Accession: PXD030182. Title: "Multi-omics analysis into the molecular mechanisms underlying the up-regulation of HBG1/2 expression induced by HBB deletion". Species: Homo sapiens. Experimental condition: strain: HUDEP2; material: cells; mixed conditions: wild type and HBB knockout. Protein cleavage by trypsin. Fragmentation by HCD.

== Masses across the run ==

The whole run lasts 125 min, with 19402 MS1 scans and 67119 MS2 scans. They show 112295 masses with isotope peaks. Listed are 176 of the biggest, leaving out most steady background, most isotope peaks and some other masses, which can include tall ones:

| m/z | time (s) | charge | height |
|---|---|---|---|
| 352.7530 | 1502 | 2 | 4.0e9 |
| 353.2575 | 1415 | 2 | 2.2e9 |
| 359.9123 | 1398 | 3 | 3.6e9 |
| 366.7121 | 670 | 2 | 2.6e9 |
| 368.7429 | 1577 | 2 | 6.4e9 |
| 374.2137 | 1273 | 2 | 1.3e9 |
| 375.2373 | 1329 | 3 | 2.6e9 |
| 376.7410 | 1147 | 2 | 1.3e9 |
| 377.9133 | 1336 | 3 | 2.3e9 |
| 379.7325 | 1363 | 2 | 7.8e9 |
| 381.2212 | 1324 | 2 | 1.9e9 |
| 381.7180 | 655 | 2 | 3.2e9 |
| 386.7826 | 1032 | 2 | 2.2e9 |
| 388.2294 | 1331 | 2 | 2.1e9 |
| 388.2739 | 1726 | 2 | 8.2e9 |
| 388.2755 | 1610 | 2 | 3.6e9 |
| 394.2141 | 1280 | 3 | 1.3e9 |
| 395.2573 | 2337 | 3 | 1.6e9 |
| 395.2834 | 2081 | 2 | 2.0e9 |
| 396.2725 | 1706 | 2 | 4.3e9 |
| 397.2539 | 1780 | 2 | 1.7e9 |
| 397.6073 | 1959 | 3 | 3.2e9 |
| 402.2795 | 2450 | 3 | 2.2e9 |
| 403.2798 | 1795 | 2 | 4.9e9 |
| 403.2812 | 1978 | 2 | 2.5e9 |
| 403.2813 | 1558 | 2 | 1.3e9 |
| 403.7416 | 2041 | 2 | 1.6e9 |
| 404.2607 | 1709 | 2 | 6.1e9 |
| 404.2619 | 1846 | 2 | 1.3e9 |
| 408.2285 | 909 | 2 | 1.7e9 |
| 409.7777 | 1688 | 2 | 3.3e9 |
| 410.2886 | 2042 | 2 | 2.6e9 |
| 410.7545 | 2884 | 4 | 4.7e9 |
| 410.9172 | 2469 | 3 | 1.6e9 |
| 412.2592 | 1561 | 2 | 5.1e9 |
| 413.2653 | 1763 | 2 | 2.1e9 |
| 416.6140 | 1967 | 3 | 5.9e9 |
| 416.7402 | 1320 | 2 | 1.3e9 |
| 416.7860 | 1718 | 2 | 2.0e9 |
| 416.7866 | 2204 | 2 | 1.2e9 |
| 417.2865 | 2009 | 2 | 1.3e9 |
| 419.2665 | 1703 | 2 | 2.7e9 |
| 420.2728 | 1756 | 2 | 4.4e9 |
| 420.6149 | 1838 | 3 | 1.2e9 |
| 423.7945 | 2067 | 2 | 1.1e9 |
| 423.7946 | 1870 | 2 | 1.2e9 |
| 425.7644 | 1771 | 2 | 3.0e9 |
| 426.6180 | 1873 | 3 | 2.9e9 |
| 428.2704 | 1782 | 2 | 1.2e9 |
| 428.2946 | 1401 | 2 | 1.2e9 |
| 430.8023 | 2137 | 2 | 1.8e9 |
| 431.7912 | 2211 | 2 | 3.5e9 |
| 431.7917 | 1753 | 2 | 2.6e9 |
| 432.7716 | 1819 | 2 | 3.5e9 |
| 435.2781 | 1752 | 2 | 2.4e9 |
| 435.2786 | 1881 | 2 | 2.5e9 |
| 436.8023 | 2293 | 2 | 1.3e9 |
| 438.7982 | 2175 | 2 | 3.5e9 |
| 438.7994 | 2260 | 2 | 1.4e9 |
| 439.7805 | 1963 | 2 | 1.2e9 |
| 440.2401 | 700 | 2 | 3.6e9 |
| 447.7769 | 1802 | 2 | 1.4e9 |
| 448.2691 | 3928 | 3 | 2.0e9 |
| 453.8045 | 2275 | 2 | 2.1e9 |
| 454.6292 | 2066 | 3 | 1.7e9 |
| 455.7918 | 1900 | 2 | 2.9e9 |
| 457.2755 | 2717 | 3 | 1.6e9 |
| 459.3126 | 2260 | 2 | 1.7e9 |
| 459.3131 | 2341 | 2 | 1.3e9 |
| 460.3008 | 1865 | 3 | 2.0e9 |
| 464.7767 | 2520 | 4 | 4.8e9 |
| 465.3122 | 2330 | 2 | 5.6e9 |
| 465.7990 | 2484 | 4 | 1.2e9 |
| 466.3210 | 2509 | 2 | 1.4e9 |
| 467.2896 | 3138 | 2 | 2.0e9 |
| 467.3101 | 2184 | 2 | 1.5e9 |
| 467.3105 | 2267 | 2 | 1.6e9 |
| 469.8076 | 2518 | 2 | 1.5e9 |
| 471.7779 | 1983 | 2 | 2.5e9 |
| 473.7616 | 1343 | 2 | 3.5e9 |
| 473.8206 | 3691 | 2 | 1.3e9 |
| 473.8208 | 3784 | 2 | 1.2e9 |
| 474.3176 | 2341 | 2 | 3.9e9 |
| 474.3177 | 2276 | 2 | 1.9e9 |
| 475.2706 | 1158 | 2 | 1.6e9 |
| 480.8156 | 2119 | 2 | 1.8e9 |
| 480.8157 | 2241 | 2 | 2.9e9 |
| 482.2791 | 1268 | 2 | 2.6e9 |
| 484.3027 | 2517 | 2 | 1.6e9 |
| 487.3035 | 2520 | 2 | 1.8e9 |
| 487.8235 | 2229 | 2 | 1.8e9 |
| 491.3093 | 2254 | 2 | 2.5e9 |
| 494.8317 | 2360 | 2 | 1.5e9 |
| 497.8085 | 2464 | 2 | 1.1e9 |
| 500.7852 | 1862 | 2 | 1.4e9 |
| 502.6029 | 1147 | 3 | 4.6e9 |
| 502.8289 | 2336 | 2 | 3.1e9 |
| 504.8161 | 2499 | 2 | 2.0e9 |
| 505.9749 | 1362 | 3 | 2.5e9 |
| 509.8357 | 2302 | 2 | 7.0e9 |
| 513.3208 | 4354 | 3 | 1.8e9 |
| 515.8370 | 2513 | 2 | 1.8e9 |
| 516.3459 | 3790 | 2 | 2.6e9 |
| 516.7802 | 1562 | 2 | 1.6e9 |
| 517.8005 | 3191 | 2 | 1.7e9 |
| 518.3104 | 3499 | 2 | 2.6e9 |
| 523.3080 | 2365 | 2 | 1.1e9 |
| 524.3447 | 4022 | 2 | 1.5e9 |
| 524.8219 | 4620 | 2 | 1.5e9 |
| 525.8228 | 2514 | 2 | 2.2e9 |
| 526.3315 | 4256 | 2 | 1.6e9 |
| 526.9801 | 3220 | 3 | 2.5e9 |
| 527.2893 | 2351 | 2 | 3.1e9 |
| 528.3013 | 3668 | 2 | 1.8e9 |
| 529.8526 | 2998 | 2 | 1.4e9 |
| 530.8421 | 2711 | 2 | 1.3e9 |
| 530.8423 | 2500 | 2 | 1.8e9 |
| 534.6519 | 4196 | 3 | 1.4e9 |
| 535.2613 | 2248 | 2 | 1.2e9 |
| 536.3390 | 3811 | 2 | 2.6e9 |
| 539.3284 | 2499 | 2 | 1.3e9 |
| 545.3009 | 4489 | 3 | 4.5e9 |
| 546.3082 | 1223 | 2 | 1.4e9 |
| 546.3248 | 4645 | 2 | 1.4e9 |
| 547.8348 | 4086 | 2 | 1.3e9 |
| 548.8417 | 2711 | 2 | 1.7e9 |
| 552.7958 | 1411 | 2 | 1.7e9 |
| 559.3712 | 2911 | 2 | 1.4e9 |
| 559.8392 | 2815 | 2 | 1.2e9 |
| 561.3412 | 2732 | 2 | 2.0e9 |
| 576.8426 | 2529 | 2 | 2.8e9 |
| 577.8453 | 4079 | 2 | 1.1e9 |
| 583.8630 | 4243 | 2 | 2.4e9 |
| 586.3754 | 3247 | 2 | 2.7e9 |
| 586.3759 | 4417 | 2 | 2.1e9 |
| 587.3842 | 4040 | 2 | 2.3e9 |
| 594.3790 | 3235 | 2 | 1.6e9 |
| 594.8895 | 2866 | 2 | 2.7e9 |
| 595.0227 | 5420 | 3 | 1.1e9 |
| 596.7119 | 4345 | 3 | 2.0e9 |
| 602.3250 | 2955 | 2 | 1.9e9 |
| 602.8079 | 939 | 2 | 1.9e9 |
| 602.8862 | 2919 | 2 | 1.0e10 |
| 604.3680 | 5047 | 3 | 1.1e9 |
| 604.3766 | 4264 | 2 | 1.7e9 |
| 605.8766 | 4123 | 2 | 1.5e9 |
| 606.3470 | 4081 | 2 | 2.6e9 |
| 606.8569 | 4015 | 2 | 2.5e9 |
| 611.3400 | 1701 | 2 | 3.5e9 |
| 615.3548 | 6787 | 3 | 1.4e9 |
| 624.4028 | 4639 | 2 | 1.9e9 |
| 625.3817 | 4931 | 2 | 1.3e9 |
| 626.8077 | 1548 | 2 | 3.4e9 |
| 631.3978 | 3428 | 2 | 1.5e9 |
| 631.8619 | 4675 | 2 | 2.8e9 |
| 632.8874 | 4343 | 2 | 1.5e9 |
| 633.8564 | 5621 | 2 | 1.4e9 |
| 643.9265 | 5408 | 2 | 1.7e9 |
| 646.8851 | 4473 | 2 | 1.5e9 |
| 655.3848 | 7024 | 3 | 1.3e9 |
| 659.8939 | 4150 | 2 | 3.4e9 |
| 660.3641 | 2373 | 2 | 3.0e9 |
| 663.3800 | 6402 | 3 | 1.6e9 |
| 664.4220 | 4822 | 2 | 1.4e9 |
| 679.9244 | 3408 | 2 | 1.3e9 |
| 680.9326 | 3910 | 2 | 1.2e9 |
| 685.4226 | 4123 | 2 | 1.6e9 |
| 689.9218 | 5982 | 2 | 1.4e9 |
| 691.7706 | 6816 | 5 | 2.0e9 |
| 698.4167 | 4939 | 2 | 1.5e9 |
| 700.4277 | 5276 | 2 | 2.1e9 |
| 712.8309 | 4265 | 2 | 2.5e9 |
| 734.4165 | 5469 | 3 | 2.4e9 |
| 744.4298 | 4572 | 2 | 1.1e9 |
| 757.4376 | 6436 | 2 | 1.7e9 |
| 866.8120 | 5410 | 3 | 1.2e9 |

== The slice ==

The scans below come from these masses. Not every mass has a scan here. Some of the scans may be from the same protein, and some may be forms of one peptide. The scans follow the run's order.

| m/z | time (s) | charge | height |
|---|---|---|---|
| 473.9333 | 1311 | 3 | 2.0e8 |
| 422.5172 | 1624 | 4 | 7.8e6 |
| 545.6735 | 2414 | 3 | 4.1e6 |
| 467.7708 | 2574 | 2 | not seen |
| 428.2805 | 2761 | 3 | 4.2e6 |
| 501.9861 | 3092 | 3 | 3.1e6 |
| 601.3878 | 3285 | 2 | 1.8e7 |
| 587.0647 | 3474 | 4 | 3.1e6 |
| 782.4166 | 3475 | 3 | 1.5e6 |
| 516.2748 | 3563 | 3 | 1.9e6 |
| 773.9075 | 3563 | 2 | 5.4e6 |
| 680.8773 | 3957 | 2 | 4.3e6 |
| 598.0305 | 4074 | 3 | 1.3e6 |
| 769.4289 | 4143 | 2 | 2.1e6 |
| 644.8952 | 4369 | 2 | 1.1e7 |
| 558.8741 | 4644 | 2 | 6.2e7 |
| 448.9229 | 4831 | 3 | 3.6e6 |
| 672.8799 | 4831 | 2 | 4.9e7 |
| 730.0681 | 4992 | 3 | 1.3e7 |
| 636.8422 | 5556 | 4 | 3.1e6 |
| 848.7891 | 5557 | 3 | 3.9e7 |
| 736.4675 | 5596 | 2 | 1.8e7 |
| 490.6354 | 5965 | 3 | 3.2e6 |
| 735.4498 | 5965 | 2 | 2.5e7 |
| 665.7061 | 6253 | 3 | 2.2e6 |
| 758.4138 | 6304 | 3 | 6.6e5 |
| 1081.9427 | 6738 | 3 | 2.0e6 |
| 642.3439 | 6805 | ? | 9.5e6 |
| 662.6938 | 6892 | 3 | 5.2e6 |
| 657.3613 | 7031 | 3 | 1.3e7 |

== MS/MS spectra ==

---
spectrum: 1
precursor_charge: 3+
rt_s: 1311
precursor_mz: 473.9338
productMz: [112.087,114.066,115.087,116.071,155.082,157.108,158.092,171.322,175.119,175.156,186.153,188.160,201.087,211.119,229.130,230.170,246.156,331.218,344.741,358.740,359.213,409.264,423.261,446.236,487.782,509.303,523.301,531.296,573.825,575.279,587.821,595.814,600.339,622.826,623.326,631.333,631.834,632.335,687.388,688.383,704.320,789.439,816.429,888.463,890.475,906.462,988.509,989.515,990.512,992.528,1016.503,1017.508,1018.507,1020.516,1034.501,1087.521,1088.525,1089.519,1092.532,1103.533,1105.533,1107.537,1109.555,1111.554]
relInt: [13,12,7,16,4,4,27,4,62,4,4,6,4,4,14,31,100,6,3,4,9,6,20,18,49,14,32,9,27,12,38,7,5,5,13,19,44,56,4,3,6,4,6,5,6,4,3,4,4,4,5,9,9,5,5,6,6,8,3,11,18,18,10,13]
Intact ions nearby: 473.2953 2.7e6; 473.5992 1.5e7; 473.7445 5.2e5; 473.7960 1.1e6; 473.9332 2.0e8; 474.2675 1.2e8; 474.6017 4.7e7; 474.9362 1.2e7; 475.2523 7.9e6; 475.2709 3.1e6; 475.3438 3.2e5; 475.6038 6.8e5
Assignments: immonium R-NH3 (112.087); y1-H2O (157.108); y1-NH3 (158.092); y1 (175.119); internal-EA (201.087); y2-NH3 (229.130); tag ion (230.170); y2 (246.156); a1 (331.218); b2^2 (358.740); b1 (359.213); b3^2 (423.261); y4 (446.236); b4^2 (487.782); b5^2 (523.301); y7^2 (531.296); y5 (575.279); b6^2 (587.821); internal-K[TMT6plex]EEA (687.388); y6 (704.320)
Candidate: [TMT6plex]-EK[TMT6plex]EEAEAR - very high
Source protein: DnaJ homolog subfamily C member 2 (DNAJC2, Q99543)

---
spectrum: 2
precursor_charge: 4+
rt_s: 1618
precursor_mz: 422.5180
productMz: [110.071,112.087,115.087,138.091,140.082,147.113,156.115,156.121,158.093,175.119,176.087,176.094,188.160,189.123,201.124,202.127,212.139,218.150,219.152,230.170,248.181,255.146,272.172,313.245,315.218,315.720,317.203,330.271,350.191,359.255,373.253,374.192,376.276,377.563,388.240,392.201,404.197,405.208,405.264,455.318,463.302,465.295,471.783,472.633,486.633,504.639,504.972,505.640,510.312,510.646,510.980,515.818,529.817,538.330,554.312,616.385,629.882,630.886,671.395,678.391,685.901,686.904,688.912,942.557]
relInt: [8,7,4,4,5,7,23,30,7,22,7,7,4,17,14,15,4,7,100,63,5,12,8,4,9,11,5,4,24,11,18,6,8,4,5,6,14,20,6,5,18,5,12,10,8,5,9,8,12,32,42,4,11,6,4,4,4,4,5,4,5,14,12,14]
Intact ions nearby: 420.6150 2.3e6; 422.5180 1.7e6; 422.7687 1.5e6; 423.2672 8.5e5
Assignments: immonium R-NH3 (112.087); y1-NH3 (158.093); y1 (175.119); tag ion (230.170); y2-NH3 (255.146); y2 (272.172); y3^2 (315.218); b1 (317.203); b3^2 (373.253); b2 (388.240); b5^2 (465.295); y6^2 (471.783); b7^3 (472.633); b6^2 (529.817); y6 (942.557)
Candidate: [TMT6plex]-SAK[TMT6plex]PSEK[TMT6plex]PR - very high
Source protein: Histone deacetylase 7 (HDAC7, Q8WUI4)

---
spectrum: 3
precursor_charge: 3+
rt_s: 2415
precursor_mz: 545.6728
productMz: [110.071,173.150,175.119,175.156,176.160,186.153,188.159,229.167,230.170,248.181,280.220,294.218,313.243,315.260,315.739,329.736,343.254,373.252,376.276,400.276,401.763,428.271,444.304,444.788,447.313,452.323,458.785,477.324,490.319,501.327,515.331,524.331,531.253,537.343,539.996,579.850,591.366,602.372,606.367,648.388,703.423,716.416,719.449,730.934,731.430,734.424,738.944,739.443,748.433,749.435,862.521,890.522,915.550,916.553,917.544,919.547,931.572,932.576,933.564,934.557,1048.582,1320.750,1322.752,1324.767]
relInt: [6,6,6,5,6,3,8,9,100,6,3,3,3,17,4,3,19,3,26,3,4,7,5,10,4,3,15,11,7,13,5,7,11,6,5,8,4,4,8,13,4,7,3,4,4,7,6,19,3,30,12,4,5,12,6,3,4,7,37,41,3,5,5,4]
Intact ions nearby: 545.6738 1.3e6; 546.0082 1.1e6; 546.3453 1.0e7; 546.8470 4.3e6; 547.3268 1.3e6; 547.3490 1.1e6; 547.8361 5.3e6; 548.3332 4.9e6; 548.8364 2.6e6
Assignments: tag ion (230.170); b1^2 (294.218); b2^2 (329.736); y1 (376.276); y2 (477.324); precursor-NH3^3 (539.996); b6^2 (579.850); y3 (606.367); y7 (1048.582)
Candidate: [TMT6plex]-K[TMT6plex]ALEEETK[TMT6plex] - high
Source protein: Myosin-10 (MYH10, P35580)

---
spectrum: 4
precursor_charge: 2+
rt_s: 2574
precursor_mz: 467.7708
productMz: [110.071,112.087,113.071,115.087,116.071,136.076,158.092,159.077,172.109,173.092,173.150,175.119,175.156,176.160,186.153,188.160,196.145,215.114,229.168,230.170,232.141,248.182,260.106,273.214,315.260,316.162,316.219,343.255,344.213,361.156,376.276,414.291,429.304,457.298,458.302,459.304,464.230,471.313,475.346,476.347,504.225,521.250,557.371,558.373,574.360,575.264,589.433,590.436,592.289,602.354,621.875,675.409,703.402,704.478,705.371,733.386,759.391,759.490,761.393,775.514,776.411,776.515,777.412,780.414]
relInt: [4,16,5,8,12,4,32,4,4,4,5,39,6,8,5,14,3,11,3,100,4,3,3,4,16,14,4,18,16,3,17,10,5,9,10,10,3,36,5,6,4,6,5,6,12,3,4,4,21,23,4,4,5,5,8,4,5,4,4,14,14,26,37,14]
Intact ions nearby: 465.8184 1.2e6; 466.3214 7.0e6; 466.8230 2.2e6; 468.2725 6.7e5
Assignments: immonium R-NH3 (112.087); y1-NH3 (158.092); y1 (175.119); y2-NH3 (215.114); tag ion (230.170); y2 (232.141); internal-AGM (260.106); a1 (315.260); y3-NH3 (316.162); b1 (343.255); internal-AGMT (361.156); b2 (414.291); y4 (464.230); b3 (471.313); y5-NH3 (504.225); y5 (521.250); a4 (574.360); y6-NH3 (575.264); y6 (592.289); b4 (602.354); a5 (675.409); b5 (703.402)
Candidate: [TMT6plex]-LAGMTGR - very high
Source protein: Mitochondrial inner membrane m-AAA protease component paraplegin (SPG7, Q9UQ90)

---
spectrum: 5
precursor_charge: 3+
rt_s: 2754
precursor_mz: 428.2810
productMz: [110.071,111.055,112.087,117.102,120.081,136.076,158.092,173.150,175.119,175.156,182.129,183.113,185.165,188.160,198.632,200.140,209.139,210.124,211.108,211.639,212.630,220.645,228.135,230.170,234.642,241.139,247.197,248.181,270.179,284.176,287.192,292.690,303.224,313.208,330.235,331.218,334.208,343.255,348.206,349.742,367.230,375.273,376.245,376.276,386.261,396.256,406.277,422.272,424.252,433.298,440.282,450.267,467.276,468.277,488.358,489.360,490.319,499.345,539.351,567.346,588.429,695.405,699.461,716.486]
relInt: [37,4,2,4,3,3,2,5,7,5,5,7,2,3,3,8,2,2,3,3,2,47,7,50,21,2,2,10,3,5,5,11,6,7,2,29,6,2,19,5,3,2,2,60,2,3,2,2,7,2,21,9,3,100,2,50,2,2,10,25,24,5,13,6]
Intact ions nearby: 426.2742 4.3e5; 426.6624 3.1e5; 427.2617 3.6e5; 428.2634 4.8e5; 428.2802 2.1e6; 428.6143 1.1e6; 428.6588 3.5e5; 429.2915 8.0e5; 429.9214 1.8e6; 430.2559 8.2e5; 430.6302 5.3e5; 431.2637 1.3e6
Assignments: immonium H (110.071); internal-VQ-CO (200.140); internal-VQ (228.135); tag ion (230.170); b2^2 (234.642); b3^2 (284.176); a1 (303.224); b1 (331.218); b4^2 (348.206); y1 (376.276); precursor-H2O^3 (422.272); a2 (440.282); b2-H2O (450.267); b2 (468.277); y2 (489.360); a3 (539.351); b3 (567.346); y3 (588.429); b4 (695.405); y4-NH3 (699.461); y4 (716.486)
Candidate: [TMT6plex]-THVQVIK[TMT6plex] - very high
Source protein: Histone deacetylase 7 (HDAC7, Q8WUI4)

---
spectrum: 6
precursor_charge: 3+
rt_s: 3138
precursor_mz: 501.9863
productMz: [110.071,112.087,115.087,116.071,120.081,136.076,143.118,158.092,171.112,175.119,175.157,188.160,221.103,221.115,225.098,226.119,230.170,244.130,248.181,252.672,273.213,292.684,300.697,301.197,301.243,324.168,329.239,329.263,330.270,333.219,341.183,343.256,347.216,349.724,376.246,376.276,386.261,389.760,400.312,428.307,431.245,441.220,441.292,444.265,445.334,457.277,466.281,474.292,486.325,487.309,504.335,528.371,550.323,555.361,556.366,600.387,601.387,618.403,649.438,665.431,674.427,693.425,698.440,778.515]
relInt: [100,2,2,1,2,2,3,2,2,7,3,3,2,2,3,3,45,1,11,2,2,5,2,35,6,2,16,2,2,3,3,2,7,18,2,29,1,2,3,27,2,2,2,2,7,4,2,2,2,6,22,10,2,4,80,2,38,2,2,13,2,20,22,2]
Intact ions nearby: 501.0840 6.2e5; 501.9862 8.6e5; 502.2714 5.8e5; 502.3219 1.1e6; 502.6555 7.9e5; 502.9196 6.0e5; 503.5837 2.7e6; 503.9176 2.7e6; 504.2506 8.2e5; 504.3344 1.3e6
Assignments: immonium H (110.071); internal-PQ (226.119); tag ion (230.170); y2^2 (252.672); y3-NH3^2 (292.684); y3^2 (301.197); a1 (301.243); b1 (329.239); b4^2 (347.216); y4^2 (349.724); y1 (376.276); a2 (400.312); b2 (428.307); y6-NH3^2 (466.281); y2-H2O (486.325); y2-NH3 (487.309); y2 (504.335); a3 (528.371); b3 (556.366); y3 (601.387); a4 (665.431); b4 (693.425); y4 (698.440)
Candidate: [TMT6plex]-VVQHIPPQK[TMT6plex] - very high
Source protein: Endoplasmic reticulum transmembrane helix translocase (ATP13A1, Q9HD20)

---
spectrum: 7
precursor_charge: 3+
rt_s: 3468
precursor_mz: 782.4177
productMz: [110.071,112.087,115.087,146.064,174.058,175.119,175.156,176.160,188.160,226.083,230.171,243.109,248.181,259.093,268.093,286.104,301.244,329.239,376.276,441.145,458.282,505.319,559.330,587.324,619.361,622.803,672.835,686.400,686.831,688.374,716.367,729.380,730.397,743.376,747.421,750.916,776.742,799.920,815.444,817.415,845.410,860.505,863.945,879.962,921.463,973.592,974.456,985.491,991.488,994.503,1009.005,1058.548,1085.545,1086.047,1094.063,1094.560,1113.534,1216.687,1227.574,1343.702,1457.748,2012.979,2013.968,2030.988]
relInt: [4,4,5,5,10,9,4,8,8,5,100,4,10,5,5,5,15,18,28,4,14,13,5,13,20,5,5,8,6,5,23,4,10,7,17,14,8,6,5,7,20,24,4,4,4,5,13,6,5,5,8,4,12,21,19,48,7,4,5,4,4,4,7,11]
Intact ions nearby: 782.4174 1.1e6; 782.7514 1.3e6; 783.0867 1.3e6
Assignments: immonium R-NH3 (112.087); tag ion (230.171); internal-NQ (243.109); internal-EE (259.093); a1 (301.244); b1 (329.239); y1 (376.276); b2 (458.282); y2 (505.319); a3 (559.330); b3 (587.324); y3 (619.361); b8^2 (622.803); y9^2 (686.400); b9^2 (686.831); a4 (688.374); b4 (716.367); y4-NH3 (730.397); b10^2 (743.376); y4 (747.421); y10^2 (750.916); precursor-NH3^3 (776.742); b11^2 (799.920); y11^2 (815.444); a5 (817.415); b5 (845.410); y5 (860.505); b12^2 (863.945); y12^2 (879.962); y6 (973.592); b6 (974.456); b14^2 (985.491); y14^2 (1009.005); b7-NH3 (1113.534); b8-NH3 (1227.574)
Candidate: [TMT6plex]-VEEEEERNQILQNEK[TMT6plex] - very high
Source protein: Myosin-10 (MYH10, P35580)

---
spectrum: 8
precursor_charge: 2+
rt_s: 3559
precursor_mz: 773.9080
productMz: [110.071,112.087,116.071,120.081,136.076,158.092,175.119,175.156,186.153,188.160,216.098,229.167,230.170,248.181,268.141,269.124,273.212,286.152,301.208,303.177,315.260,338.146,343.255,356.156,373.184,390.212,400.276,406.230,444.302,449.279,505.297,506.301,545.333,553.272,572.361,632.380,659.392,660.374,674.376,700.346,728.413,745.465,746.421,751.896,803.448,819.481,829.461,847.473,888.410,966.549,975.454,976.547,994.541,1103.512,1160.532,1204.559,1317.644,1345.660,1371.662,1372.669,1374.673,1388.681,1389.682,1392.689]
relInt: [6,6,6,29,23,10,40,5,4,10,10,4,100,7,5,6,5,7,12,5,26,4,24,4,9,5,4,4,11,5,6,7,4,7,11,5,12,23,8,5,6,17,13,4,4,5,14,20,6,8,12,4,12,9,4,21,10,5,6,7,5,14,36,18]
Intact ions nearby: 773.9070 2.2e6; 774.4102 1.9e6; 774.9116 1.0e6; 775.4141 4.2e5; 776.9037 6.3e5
Assignments: immonium R-NH3 (112.087); immonium F (120.081); immonium Y (136.076); y1-NH3 (158.092); y1 (175.119); internal-QS (216.098); tag ion (230.170); y2-NH3 (286.152); y2 (303.177); a1 (315.260); b1 (343.255); y3-NH3 (373.184); y3 (390.212); b2 (444.302); y4 (553.272); b3 (572.361); b4 (659.392); y5 (700.346); b5-H2O (728.413); b5 (746.421); a6 (819.481); b6-H2O (829.461); b6 (847.473); a7 (966.549); y8 (975.454); b7 (994.541); y9 (1103.512); y10 (1204.559)
Candidate: [TMT6plex]-LTQSSTFYSQR - very high
Source protein: Mitochondrial inner membrane m-AAA protease component paraplegin (SPG7, Q9UQ90)

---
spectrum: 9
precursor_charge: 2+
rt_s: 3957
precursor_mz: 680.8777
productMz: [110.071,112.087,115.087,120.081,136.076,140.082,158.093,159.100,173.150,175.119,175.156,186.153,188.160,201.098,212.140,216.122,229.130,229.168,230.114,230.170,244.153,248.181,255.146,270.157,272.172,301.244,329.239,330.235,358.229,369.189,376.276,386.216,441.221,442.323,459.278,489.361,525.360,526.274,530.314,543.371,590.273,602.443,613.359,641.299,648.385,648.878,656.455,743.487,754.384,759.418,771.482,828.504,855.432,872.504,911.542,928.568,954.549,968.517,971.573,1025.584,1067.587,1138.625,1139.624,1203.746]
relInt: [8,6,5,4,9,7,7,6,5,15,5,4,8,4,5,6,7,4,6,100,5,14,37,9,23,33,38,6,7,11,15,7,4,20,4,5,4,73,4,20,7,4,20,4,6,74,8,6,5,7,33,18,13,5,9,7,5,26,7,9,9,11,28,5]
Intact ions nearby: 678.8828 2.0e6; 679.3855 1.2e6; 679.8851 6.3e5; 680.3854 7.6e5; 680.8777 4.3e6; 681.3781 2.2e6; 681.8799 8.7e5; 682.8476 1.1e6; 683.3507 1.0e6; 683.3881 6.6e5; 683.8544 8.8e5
Assignments: immonium R-NH3 (112.087); y1-NH3 (158.093); y1 (175.119); tag ion (230.170); y2-NH3 (255.146); y2 (272.172); a1 (301.244); b1 (329.239); y3-NH3 (369.189); y3 (386.216); b2 (442.323); b3-H2O (525.360); y5-CH4SO (526.274); b3 (543.371); y5 (590.273); y6-CH4SO (641.299); precursor-CH4SO^2 (648.878); b4 (656.455); a5 (743.487); y7-CH4SO (754.384); b5 (771.482); b6 (828.504); y8-CH4SO (855.432); b7-CH4SO (911.542); y9-CH4SO (968.517); b8-CH4SO (1025.584)
Candidate: [TMT6plex]-VLTLDGM[Oxidation]NPR - very high
Source protein: Alanine aminotransferase 1 (GPT, P24298)
Apparently also in the isolation window: [TMT6plex]-QTATQLLK[TMT6plex], charge 2, m/z 680.93; its peaks: y1 (376.276); b2 (459.278); y2 (489.361); b3 (530.314); y3 (602.443); b5 (759.418); b6 (872.504)

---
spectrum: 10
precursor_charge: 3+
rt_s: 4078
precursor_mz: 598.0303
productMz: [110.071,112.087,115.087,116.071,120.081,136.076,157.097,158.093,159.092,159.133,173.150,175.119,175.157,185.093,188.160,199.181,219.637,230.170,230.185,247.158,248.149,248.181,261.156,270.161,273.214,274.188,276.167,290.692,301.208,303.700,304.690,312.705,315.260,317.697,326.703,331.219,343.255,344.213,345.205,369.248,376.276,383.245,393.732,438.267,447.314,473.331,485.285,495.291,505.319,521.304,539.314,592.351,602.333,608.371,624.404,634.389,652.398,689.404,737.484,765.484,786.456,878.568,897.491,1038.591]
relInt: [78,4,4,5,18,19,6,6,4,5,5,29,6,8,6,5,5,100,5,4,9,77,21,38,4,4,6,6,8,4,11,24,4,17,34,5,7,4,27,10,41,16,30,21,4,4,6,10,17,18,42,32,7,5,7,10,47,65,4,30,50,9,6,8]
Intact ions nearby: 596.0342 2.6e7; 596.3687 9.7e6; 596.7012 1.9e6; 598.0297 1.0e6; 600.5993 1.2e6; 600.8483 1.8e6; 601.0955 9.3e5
Assignments: immonium H (110.071); internal-PS-CO (157.097); internal-PS (185.093); b2^2 (219.637); tag ion (230.170); b3-H2O^2 (261.156); b3^2 (270.161); a1 (273.214); b1 (301.208); b4-H2O^2 (317.697); b4^2 (326.703); y4^2 (345.205); y1 (376.276); b5^2 (383.245); y5^2 (393.732); b2 (438.267); y2 (505.319); b3-H2O (521.304); b3 (539.314); y3 (592.351); a4 (624.404); b4-H2O (634.389); b4 (652.398); y4 (689.404); a5 (737.484); b5 (765.484); y5 (786.456); b6 (878.568); y6-NH3 (897.491)
Candidate: [TMT6plex]-AHTLILQPPSEK[TMT6plex] - very high
Source protein: Endoplasmic reticulum transmembrane helix translocase (ATP13A1, Q9HD20)

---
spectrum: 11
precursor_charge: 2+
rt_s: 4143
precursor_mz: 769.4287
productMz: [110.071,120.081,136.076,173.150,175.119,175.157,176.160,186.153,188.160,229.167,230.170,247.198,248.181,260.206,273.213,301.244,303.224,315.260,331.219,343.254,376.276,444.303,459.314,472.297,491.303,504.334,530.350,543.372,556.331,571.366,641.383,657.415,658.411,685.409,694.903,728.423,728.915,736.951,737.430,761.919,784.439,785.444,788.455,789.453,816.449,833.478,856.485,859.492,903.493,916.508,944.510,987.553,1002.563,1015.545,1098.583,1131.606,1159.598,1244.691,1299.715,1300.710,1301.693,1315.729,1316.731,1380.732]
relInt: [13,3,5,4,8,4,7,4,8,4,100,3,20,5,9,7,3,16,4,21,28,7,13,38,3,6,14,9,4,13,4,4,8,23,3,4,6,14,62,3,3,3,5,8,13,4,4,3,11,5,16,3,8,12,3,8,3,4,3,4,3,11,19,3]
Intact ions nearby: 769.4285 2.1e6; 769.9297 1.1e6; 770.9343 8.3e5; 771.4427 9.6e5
Assignments: tag ion (230.170); a1 (315.260); b1 (343.254); y1 (376.276); a2 (444.303); y2-CH4SO (459.314); b2 (472.297); y3-CH4SO (530.350); a3 (543.372); b3 (571.366); a4 (657.415); y4-CH4SO (658.411); b4 (685.409); precursor-CH4SO^2 (737.430); a5 (788.455); y5-CH4SO (789.453); b5 (816.449); y6-CH4SO (903.493); a6 (916.508); b6 (944.510); a7 (987.553); y7-CH4SO (1002.563); b7 (1015.545); b8-CH4SO (1098.583); y8-CH4SO (1131.606)
Candidate: [TMT6plex]-LEVNMQAM[Oxidation]K[TMT6plex] - very high
Source protein: Myosin-10 (MYH10, P35580)

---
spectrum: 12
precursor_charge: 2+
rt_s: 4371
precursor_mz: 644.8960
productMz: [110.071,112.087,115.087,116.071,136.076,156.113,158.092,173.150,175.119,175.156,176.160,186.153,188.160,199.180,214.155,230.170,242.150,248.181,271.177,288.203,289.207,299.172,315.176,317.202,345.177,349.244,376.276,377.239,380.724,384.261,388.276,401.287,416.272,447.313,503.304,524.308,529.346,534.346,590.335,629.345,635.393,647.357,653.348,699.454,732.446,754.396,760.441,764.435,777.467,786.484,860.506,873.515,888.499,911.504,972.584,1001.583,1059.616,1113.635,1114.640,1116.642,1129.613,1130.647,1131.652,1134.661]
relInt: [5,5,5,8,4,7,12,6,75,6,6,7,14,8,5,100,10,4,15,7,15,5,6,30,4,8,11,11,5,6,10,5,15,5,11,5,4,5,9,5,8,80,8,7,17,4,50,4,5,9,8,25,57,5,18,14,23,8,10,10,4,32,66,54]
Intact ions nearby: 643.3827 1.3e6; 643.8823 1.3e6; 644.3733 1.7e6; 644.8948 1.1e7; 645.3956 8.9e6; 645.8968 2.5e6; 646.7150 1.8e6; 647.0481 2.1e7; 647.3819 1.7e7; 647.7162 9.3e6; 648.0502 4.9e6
Assignments: immonium R-NH3 (112.087); y1-NH3 (158.092); y1 (175.119); internal-IQ-CO (214.155); tag ion (230.170); internal-IQ (242.150); y2-NH3 (271.177); y2 (288.203); a1 (289.207); internal-GIQ (299.172); b1 (317.202); internal-SSGI (345.177); y3-NH3 (384.261); a2 (388.276); y3 (401.287); b2 (416.272); b3 (503.304); y4 (529.346); b4 (590.335); b5-H2O (629.345); b5 (647.357); y6 (699.454); a6 (732.446); b6 (760.441); y7 (786.484); a7 (860.506); y8 (873.515); b7 (888.499); y9 (972.584); b8 (1001.583)
Candidate: [TMT6plex]-SVSSGIQLIR - very high
Source protein: Alanine aminotransferase 1 (GPT, P24298)

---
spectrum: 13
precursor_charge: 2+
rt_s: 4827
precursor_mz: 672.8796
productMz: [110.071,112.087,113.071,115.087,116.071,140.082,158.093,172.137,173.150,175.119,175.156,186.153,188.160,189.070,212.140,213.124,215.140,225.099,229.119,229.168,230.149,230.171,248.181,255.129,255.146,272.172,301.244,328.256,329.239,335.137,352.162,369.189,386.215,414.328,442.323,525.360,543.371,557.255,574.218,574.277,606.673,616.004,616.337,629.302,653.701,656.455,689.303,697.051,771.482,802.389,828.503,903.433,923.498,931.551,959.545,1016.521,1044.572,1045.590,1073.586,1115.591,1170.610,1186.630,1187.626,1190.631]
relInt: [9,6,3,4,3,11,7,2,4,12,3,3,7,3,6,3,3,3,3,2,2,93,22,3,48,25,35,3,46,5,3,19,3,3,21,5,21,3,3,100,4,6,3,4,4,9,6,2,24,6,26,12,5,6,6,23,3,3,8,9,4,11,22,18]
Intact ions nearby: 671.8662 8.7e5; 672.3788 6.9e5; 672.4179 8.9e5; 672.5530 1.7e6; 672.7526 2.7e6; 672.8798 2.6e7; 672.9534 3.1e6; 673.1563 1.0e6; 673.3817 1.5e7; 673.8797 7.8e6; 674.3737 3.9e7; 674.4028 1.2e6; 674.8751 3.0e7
Relative to scan 9, this peptide measures about 16.00 Da lighter. Shared peaks include scan 9's b2, b3, b4, b5, b6, y1, y2 and y3. Moved by the same mass: that scan's y5 to 574.277.
Assignments: immonium R-NH3 (112.087); y1-NH3 (158.093); y1 (175.119); internal-GM (189.070); internal-LT (215.140); internal-LD (229.119); tag ion (230.171); y2-NH3 (255.146); y2 (272.172); a1 (301.244); b1 (329.239); y3-NH3 (369.189); y3 (386.215); a2 (414.328); b2 (442.323); b3-H2O (525.360); b3 (543.371); y5-NH3 (557.255); y5 (574.277); b4 (656.455); y6 (689.303); b5 (771.482); y7 (802.389); b6 (828.503); y8 (903.433); a7 (931.551); b7 (959.545); y9 (1016.521); a8 (1045.590); b8 (1073.586)
Candidate: [TMT6plex]-VLTLDGMNPR - very high
Source protein: Alanine aminotransferase 1 (GPT, P24298)

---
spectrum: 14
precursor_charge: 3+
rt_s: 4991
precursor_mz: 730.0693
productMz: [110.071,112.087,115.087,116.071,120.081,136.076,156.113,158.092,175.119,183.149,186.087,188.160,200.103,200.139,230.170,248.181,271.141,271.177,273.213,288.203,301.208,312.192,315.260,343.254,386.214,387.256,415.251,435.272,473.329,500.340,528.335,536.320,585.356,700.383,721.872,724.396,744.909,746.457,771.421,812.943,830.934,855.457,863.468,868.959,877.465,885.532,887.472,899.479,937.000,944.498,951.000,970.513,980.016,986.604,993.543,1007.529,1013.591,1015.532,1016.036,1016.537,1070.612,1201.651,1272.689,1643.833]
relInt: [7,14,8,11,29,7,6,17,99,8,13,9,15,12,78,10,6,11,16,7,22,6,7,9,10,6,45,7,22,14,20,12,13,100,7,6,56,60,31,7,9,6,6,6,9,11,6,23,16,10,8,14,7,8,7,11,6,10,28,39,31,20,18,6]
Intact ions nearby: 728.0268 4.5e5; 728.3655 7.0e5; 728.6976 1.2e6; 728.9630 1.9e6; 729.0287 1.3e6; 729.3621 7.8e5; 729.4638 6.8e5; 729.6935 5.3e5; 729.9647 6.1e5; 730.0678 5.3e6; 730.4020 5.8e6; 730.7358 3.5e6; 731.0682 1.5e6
Assignments: immonium R-NH3 (112.087); immonium F (120.081); y1-NH3 (158.092); y1 (175.119); internal-GQ (186.087); internal-AQ (200.103); tag ion (230.170); internal-AQA (271.141); y2-NH3 (271.177); a1 (273.213); y2 (288.203); b1 (301.208); internal-PIT (312.192); a2 (387.256); b2 (415.251); y3 (435.272); a3 (500.340); b3 (528.335); y4 (536.320); b4 (585.356); b5 (700.383); b12^2 (721.872); precursor-NH3^3 (724.396); y13^2 (744.909); y6 (746.457); b6 (771.421); y15^2 (830.934); b15-NH3^2 (868.959); b15^2 (877.465); y7-NH3 (885.532); y16^2 (887.472); b7 (899.479); y17^2 (944.498); b16^2 (951.000); b8 (970.513); y8-NH3 (1013.591); y9-NH3 (1070.612); y10-NH3 (1201.651); y11-NH3 (1272.689); y15-NH3 (1643.833)
Candidate: [TMT6plex]-ANIGDAQAMGQRPITFLR - very high
Source protein: Alanine aminotransferase 1 (GPT, P24298)

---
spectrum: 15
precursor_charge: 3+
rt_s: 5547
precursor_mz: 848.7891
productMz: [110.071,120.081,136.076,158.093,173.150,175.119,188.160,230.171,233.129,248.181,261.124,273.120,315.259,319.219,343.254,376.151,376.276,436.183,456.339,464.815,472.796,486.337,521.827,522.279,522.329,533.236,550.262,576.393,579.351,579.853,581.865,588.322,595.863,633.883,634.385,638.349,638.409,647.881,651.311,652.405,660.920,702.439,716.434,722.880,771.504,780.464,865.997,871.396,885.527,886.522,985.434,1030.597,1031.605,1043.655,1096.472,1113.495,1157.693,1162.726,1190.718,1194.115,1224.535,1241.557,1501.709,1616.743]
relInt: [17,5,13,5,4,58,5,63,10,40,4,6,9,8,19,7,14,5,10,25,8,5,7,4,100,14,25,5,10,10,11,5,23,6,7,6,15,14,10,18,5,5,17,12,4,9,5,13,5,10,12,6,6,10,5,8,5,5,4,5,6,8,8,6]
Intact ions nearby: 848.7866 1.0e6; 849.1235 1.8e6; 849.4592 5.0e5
Assignments: immonium F (120.081); immonium Y (136.076); y1-NH3 (158.093); y1 (175.119); tag ion (230.171); internal-PY-CO (233.129); internal-PY (261.124); y2-NH3 (273.120); a1 (315.259); b1 (343.254); internal-PYD (376.151); y3-NH3 (436.183); b2 (456.339); b4^2 (464.815); b5^2 (522.329); y4-NH3 (533.236); y4 (550.262); internal-K[TMT6plex]DD (588.322); b6^2 (595.863); y5 (651.311); b7^2 (652.405); b8^2 (716.434); b9^2 (780.464); b11^2 (865.997); y7 (871.396); y8 (985.434); b5 (1043.655); y9-NH3 (1096.472); y9 (1113.495); a6 (1162.726); b6 (1190.718); y10-NH3 (1224.535); y10 (1241.557); y12 (1501.709); y13 (1616.743)
Candidate: [TMT6plex]-LIK[TMT6plex]DDFLQQNGYTPYDR - very high
Source protein: V-type proton ATPase catalytic subunit A (ATP6V1A, P38606)

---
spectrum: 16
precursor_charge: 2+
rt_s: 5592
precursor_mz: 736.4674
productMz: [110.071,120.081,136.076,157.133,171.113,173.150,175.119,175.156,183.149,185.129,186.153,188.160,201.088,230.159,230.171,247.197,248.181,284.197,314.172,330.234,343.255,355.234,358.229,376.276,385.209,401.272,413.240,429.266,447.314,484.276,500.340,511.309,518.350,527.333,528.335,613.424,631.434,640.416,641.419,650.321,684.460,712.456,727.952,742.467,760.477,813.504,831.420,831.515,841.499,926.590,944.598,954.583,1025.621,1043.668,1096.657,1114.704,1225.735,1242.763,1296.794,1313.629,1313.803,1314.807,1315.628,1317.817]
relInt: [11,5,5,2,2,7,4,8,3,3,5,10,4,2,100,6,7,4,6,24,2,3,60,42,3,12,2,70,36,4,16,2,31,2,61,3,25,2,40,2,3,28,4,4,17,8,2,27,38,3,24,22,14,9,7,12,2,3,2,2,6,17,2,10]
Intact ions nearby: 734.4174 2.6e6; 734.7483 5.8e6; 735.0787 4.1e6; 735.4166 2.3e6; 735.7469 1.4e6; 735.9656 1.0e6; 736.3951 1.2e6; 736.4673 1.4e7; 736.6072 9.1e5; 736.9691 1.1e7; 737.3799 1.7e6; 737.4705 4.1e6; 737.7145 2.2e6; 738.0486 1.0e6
Assignments: internal-LA-CO (157.133); internal-AV (171.113); internal-LA (185.129); internal-AE (201.088); tag ion (230.171); internal-AVL (284.197); internal-LAE (314.172); a1 (330.234); internal-AVLA (355.234); b1 (358.229); y1 (376.276); internal-AELA (385.209); a2 (401.272); internal-VLAE (413.240); b2 (429.266); y2 (447.314); a3 (500.340); b3-NH3 (511.309); y3 (518.350); b3 (528.335); y4-H2O (613.424); y4 (631.434); b4 (641.419); a5 (684.460); b5 (712.456); precursor-NH3^2 (727.952); y5-H2O (742.467); y5 (760.477); y6-H2O (813.504); y6 (831.515); b6 (841.499); y7-H2O (926.590); y7 (944.598); b7 (954.583); b8 (1025.621); y8 (1043.668); b9 (1096.657); y9 (1114.704)
Candidate: [TMT6plex]-QAVLAELAAK[TMT6plex] - very high
Source protein: Alanine aminotransferase 1 (GPT, P24298)

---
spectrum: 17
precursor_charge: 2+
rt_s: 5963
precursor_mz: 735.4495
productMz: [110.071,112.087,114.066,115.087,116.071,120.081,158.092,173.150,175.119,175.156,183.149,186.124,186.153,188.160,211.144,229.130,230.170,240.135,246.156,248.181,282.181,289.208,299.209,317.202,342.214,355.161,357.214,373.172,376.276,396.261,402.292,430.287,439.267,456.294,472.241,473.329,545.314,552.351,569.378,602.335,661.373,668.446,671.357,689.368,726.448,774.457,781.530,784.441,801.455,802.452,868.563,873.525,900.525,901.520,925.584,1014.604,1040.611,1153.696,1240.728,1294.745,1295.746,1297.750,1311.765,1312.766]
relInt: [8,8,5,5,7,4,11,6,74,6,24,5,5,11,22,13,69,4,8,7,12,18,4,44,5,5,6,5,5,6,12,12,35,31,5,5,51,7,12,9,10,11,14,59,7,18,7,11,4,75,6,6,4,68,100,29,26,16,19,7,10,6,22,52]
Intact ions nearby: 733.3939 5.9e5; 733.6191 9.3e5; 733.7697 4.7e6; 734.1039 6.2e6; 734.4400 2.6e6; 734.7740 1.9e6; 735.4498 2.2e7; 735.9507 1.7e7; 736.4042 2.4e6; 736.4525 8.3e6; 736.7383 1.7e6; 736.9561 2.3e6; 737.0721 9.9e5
Assignments: immonium R-NH3 (112.087); y1-NH3 (158.092); y1 (175.119); internal-LP-CO (183.149); internal-LP (211.144); y2-NH3 (229.130); tag ion (230.170); y2 (246.156); internal-PLA (282.181); a1 (289.208); b1 (317.202); y3-NH3 (342.214); internal-GSIV (357.214); internal-IDGS (373.172); a2 (402.292); b2 (430.287); y4-NH3 (439.267); y4 (456.294); b3 (545.314); y5-NH3 (552.351); y5 (569.378); b4 (602.335); a5 (661.373); y6 (668.446); b5-H2O (671.357); b5 (689.368); precursor-H2O^2 (726.448); a6 (774.457); y7 (781.530); b6-H2O (784.441); b6 (802.452); y8 (868.563); a7 (873.525); b7 (901.520); y9 (925.584); b8 (1014.604); y10 (1040.611); y11 (1153.696)
Candidate: [TMT6plex]-SIDGSIVLPLAR - very high
Source protein: Endoplasmic reticulum transmembrane helix translocase (ATP13A1, Q9HD20)

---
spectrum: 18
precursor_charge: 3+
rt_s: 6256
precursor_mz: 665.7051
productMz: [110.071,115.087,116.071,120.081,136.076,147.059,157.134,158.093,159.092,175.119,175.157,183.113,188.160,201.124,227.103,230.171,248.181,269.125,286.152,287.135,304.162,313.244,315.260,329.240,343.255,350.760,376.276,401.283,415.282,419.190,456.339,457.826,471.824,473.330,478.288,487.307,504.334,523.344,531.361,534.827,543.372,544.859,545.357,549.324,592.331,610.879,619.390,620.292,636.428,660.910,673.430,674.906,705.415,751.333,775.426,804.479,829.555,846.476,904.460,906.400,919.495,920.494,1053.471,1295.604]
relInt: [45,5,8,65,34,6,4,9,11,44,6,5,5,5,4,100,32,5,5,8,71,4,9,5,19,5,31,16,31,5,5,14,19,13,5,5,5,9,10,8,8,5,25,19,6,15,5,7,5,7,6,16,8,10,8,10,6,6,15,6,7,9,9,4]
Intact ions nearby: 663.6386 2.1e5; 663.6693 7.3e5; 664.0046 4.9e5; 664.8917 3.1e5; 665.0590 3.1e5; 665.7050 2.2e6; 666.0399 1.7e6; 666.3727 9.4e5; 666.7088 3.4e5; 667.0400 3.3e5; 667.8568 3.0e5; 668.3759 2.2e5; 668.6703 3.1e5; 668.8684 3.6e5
Assignments: immonium F (120.081); y1-NH3 (158.093); y1 (175.119); tag ion (230.171); y2-H2O (286.152); y2-NH3 (287.135); y2 (304.162); a1 (315.260); b1 (343.255); b2^2 (350.760); b3^2 (415.282); y3 (419.190); b4^2 (471.824); internal-K[TMT6plex]E (487.307); b5^2 (545.357); b6^2 (610.879); b7^2 (674.906); b3 (829.555); b10^2 (846.476); y7 (906.400); y8 (1053.471); y10 (1295.604)
Candidate: [TMT6plex]-LK[TMT6plex]EIFMQVEDER - very high
Source protein: Myosin-10 (MYH10, P35580)

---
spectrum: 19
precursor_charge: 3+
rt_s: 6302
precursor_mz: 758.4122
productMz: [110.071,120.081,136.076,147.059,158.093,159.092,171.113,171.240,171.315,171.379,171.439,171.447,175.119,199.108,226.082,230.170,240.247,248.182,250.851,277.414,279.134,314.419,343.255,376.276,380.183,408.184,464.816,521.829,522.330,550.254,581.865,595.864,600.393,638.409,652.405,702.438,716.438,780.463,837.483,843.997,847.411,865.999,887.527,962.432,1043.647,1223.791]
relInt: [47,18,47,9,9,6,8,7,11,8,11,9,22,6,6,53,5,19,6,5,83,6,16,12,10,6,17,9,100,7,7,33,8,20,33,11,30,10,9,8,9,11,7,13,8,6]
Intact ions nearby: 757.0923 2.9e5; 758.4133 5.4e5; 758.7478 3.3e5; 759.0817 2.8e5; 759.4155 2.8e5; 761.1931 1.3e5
Against scan 15, the neutral mass is about 271.13 Da lighter. Shared peaks include that scan's b4^2, b5, b5^2, b6^2, b7^2, b8^2, b9^2 and b11^2. Moved by the same mass: scan 15's y4 to 279.134 (y2 here), y5 to 380.183 (y3 here).
Assignments: immonium F (120.081); immonium Y (136.076); internal-TP-CO (171.113); internal-TP (199.108); tag ion (230.170); y2 (279.134); b1 (343.255); y3 (380.183); b4^2 (464.816); b5^2 (522.330); b6^2 (595.864); b7^2 (652.405); b8^2 (716.438); b9^2 (780.463); b10^2 (837.483); b11^2 (865.999); b5 (1043.647)
Candidate: [TMT6plex]-LIK[TMT6plex]DDFLQQNGYTPY - very high
Source protein: V-type proton ATPase catalytic subunit A (ATP6V1A, P38606)

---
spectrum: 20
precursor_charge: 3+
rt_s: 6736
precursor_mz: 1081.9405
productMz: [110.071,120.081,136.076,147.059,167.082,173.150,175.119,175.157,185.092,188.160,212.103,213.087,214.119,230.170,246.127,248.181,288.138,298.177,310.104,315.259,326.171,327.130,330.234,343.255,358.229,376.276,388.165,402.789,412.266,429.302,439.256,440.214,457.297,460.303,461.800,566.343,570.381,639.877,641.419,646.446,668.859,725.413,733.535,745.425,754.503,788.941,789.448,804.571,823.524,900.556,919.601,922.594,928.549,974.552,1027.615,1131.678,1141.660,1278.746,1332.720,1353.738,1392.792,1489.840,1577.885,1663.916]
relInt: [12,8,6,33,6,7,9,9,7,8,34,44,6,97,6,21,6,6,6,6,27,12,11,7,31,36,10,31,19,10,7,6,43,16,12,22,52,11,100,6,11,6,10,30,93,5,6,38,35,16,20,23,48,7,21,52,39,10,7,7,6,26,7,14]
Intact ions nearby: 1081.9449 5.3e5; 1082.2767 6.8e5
Assignments: immonium F (120.081); internal-SP-H2O (167.082); internal-SP (185.092); internal-NP (212.103); internal-PD (213.087); internal-VN (214.119); tag ion (230.170); internal-LC[+71.0371] (288.138); internal-PDL (326.171); internal-NPD (327.130); a1 (330.234); b1 (358.229); y1 (376.276); internal-C[+71.0371]VN (388.165); y3^2 (402.789); a2 (429.302); internal-PDLL (439.256); internal-NPDL (440.214); b2 (457.297); y4^2 (460.303); y6^2 (566.343); b3 (570.381); y7^2 (639.877); b4 (641.419); y2 (733.535); y9^2 (745.425); b5 (754.503); y10^2 (788.941); y10^2 isotope (789.448); y3 (804.571); a6 (900.556); y4 (919.601); b6 (928.549); b7 (1027.615); y6 (1131.678); b8 (1141.660); y7 (1278.746); b10 (1353.738); y8 (1392.792); y9 (1489.840); y11 (1663.916)
Candidate: [+229.1629]-QVLALC[+71.0371]VNPDLLSSPNFPDDAK[+229.1629]K[+229.1629] via the M+1 peak - high
Source protein: Alanine aminotransferase 1 (GPT, P24298)

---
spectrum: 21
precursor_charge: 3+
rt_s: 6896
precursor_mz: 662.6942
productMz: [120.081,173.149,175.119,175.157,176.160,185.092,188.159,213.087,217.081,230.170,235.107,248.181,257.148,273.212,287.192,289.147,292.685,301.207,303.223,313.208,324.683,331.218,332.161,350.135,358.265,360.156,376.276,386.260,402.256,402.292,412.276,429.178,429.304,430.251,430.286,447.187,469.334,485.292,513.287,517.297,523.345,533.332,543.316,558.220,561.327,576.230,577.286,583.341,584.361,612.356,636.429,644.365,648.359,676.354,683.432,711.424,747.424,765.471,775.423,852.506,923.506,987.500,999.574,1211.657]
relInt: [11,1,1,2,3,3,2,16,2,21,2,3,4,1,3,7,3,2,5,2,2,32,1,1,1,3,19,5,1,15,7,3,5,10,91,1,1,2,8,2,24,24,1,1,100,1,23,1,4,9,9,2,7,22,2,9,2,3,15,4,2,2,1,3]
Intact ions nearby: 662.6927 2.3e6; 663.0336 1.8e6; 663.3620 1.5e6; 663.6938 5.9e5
Assignments: immonium F (120.081); tag ion (230.170); a1 (273.212); b1 (301.207); internal-DFS (350.135); y1-H2O (358.265); internal-PDF (360.156); y1 (376.276); a2 (402.256); b2 (430.251); internal-PDFS (447.187); b3-CH4SO (513.287); y2 (523.345); internal-PDFSE (576.230); b3 (577.286); b4-CH4SO (612.356); y3 (636.429); a4 (648.359); b4 (676.354); b5-CH4SO (711.424); a5 (747.424); y4 (765.471); b5 (775.423); y5 (852.506); b7-CH4SO (923.506); b7 (987.500); y6 (999.574); y8 (1211.657)
Candidate: [TMT6plex]-AEM[Oxidation]VVPDFSELFK[TMT6plex] - very high
Source protein: Endoplasmic reticulum transmembrane helix translocase (ATP13A1, Q9HD20)

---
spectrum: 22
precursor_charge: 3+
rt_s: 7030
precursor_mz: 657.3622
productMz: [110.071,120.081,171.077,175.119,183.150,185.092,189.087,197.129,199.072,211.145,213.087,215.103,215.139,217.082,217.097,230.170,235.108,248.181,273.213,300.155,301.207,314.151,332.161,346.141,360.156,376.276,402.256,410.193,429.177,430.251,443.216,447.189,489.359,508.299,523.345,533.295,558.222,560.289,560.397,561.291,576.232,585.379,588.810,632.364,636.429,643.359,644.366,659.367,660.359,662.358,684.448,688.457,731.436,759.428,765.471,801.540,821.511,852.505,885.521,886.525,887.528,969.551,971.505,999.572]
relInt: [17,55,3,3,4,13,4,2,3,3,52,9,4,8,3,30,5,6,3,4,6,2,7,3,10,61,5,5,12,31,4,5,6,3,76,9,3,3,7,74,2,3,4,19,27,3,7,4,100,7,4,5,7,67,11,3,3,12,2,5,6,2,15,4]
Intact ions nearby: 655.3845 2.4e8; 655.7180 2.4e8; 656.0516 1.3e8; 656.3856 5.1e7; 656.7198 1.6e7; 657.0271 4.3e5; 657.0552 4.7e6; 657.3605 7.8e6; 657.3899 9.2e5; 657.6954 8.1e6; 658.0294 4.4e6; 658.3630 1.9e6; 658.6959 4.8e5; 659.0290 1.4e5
Relative to scan 21, this peptide measures about 16.00 Da lighter. Shared peaks include scan 21's b1, b2, y1, y2, y3, y4, y5 and y6. Moved by the same mass: that scan's b3 to 561.291, b4 to 660.359, b5 to 759.428, b7 to 971.505.
Assignments: immonium F (120.081); internal-PD-CO (185.092); internal-SE-CO (189.087); internal-VP (197.129); internal-SE-H2O (199.072); internal-PD (213.087); internal-SE (217.082); internal-FS-H2O (217.097); tag ion (230.170); internal-FS (235.108); a1 (273.213); b1 (301.207); internal-PDF (360.156); y1 (376.276); a2 (402.256); b2 (430.251); internal-PDFS (447.189); y2 (523.345); a3 (533.295); b3 (561.291); internal-PDFSE (576.232); a4 (632.364); y3 (636.429); b4 (660.359); a5 (731.436); b5 (759.428); y4 (765.471); y5 (852.505); b7 (971.505); y6 (999.572)
Candidate: [TMT6plex]-AEMVVPDFSELFK[TMT6plex] - very high
Source protein: Endoplasmic reticulum transmembrane helix translocase (ATP13A1, Q9HD20)

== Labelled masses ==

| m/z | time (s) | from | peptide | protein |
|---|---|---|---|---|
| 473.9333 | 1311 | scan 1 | [TMT6plex]-EK[TMT6plex]EEAEAR | DNAJC2 |
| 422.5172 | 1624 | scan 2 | [TMT6plex]-SAK[TMT6plex]PSEK[TMT6plex]PR | HDAC7 |
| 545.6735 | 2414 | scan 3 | [TMT6plex]-K[TMT6plex]ALEEETK[TMT6plex] | MYH10 |
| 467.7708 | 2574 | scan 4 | [TMT6plex]-LAGMTGR | SPG7 |
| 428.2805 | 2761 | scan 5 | [TMT6plex]-THVQVIK[TMT6plex] | HDAC7 |
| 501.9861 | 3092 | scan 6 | [TMT6plex]-VVQHIPPQK[TMT6plex] | ATP13A1 |
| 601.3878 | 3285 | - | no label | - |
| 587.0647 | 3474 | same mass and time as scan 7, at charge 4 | [TMT6plex]-VEEEEERNQILQNEK[TMT6plex] | MYH10 |
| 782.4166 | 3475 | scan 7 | [TMT6plex]-VEEEEERNQILQNEK[TMT6plex] | MYH10 |
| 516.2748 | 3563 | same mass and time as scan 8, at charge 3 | [TMT6plex]-LTQSSTFYSQR | SPG7 |
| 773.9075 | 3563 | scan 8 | [TMT6plex]-LTQSSTFYSQR | SPG7 |
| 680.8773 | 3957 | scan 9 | [TMT6plex]-VLTLDGM[Oxidation]NPR | GPT |
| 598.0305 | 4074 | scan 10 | [TMT6plex]-AHTLILQPPSEK[TMT6plex] | ATP13A1 |
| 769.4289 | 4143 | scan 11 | [TMT6plex]-LEVNMQAM[Oxidation]K[TMT6plex] | MYH10 |
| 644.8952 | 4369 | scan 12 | [TMT6plex]-SVSSGIQLIR | GPT |
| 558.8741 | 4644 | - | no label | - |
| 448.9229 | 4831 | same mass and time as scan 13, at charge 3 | [TMT6plex]-VLTLDGMNPR | GPT |
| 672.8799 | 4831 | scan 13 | [TMT6plex]-VLTLDGMNPR | GPT |
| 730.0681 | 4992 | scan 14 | [TMT6plex]-ANIGDAQAMGQRPITFLR | GPT |
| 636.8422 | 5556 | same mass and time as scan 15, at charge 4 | [TMT6plex]-LIK[TMT6plex]DDFLQQNGYTPYDR | ATP6V1A |
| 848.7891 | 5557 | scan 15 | [TMT6plex]-LIK[TMT6plex]DDFLQQNGYTPYDR | ATP6V1A |
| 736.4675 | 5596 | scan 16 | [TMT6plex]-QAVLAELAAK[TMT6plex] | GPT |
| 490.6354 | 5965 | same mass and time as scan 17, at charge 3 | [TMT6plex]-SIDGSIVLPLAR | ATP13A1 |
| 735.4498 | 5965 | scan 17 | [TMT6plex]-SIDGSIVLPLAR | ATP13A1 |
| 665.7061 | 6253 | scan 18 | [TMT6plex]-LK[TMT6plex]EIFMQVEDER | MYH10 |
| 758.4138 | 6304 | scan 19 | [TMT6plex]-LIK[TMT6plex]DDFLQQNGYTPY | ATP6V1A |
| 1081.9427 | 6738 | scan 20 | [+229.1629]-QVLALC[+71.0371]VNPDLLSSPNFPDDAK[+229.1629]K[+229.1629] via the M+1 peak | GPT |
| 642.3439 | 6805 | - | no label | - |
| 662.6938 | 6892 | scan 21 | [TMT6plex]-AEM[Oxidation]VVPDFSELFK[TMT6plex] | ATP13A1 |
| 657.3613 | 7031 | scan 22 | [TMT6plex]-AEMVVPDFSELFK[TMT6plex] | ATP13A1 |

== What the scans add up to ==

- Scans 2 and 5: 2 peptides of Histone deacetylase 7 (HDAC7, Q8WUI4). These scans cover residues 383-389 and 391-399 of its 952 residues.
- Scans 3, 7, 11 and 18: 4 peptides of Myosin-10 (MYH10, P35580). These scans cover residues 931-945, 1181-1188, 1565-1573 and 1851-1862 of its 1976 residues.
- Scans 4 and 8: 2 peptides of Mitochondrial inner membrane m-AAA protease component paraplegin (SPG7, Q9UQ90). These scans cover residues 274-280 and 498-508 of its 795 residues.
- Scans 6, 10, 17, 21 and 22: 4 peptides of Endoplasmic reticulum transmembrane helix translocase (ATP13A1, Q9HD20). These scans cover residues 227-239, 390-398, 767-778 and 786-797 of its 1204 residues.
- Scans 9, 12, 13, 14, 16 and 20: 5 peptides of Alanine aminotransferase 1 (GPT, P24298). These scans cover residues 20-29, 66-106, 124-133 and 380-389 of its 496 residues.
- Scans 15 and 19: 2 peptides of V-type proton ATPase catalytic subunit A (ATP6V1A, P38606). These scans cover residues 514-530 of its 617 residues.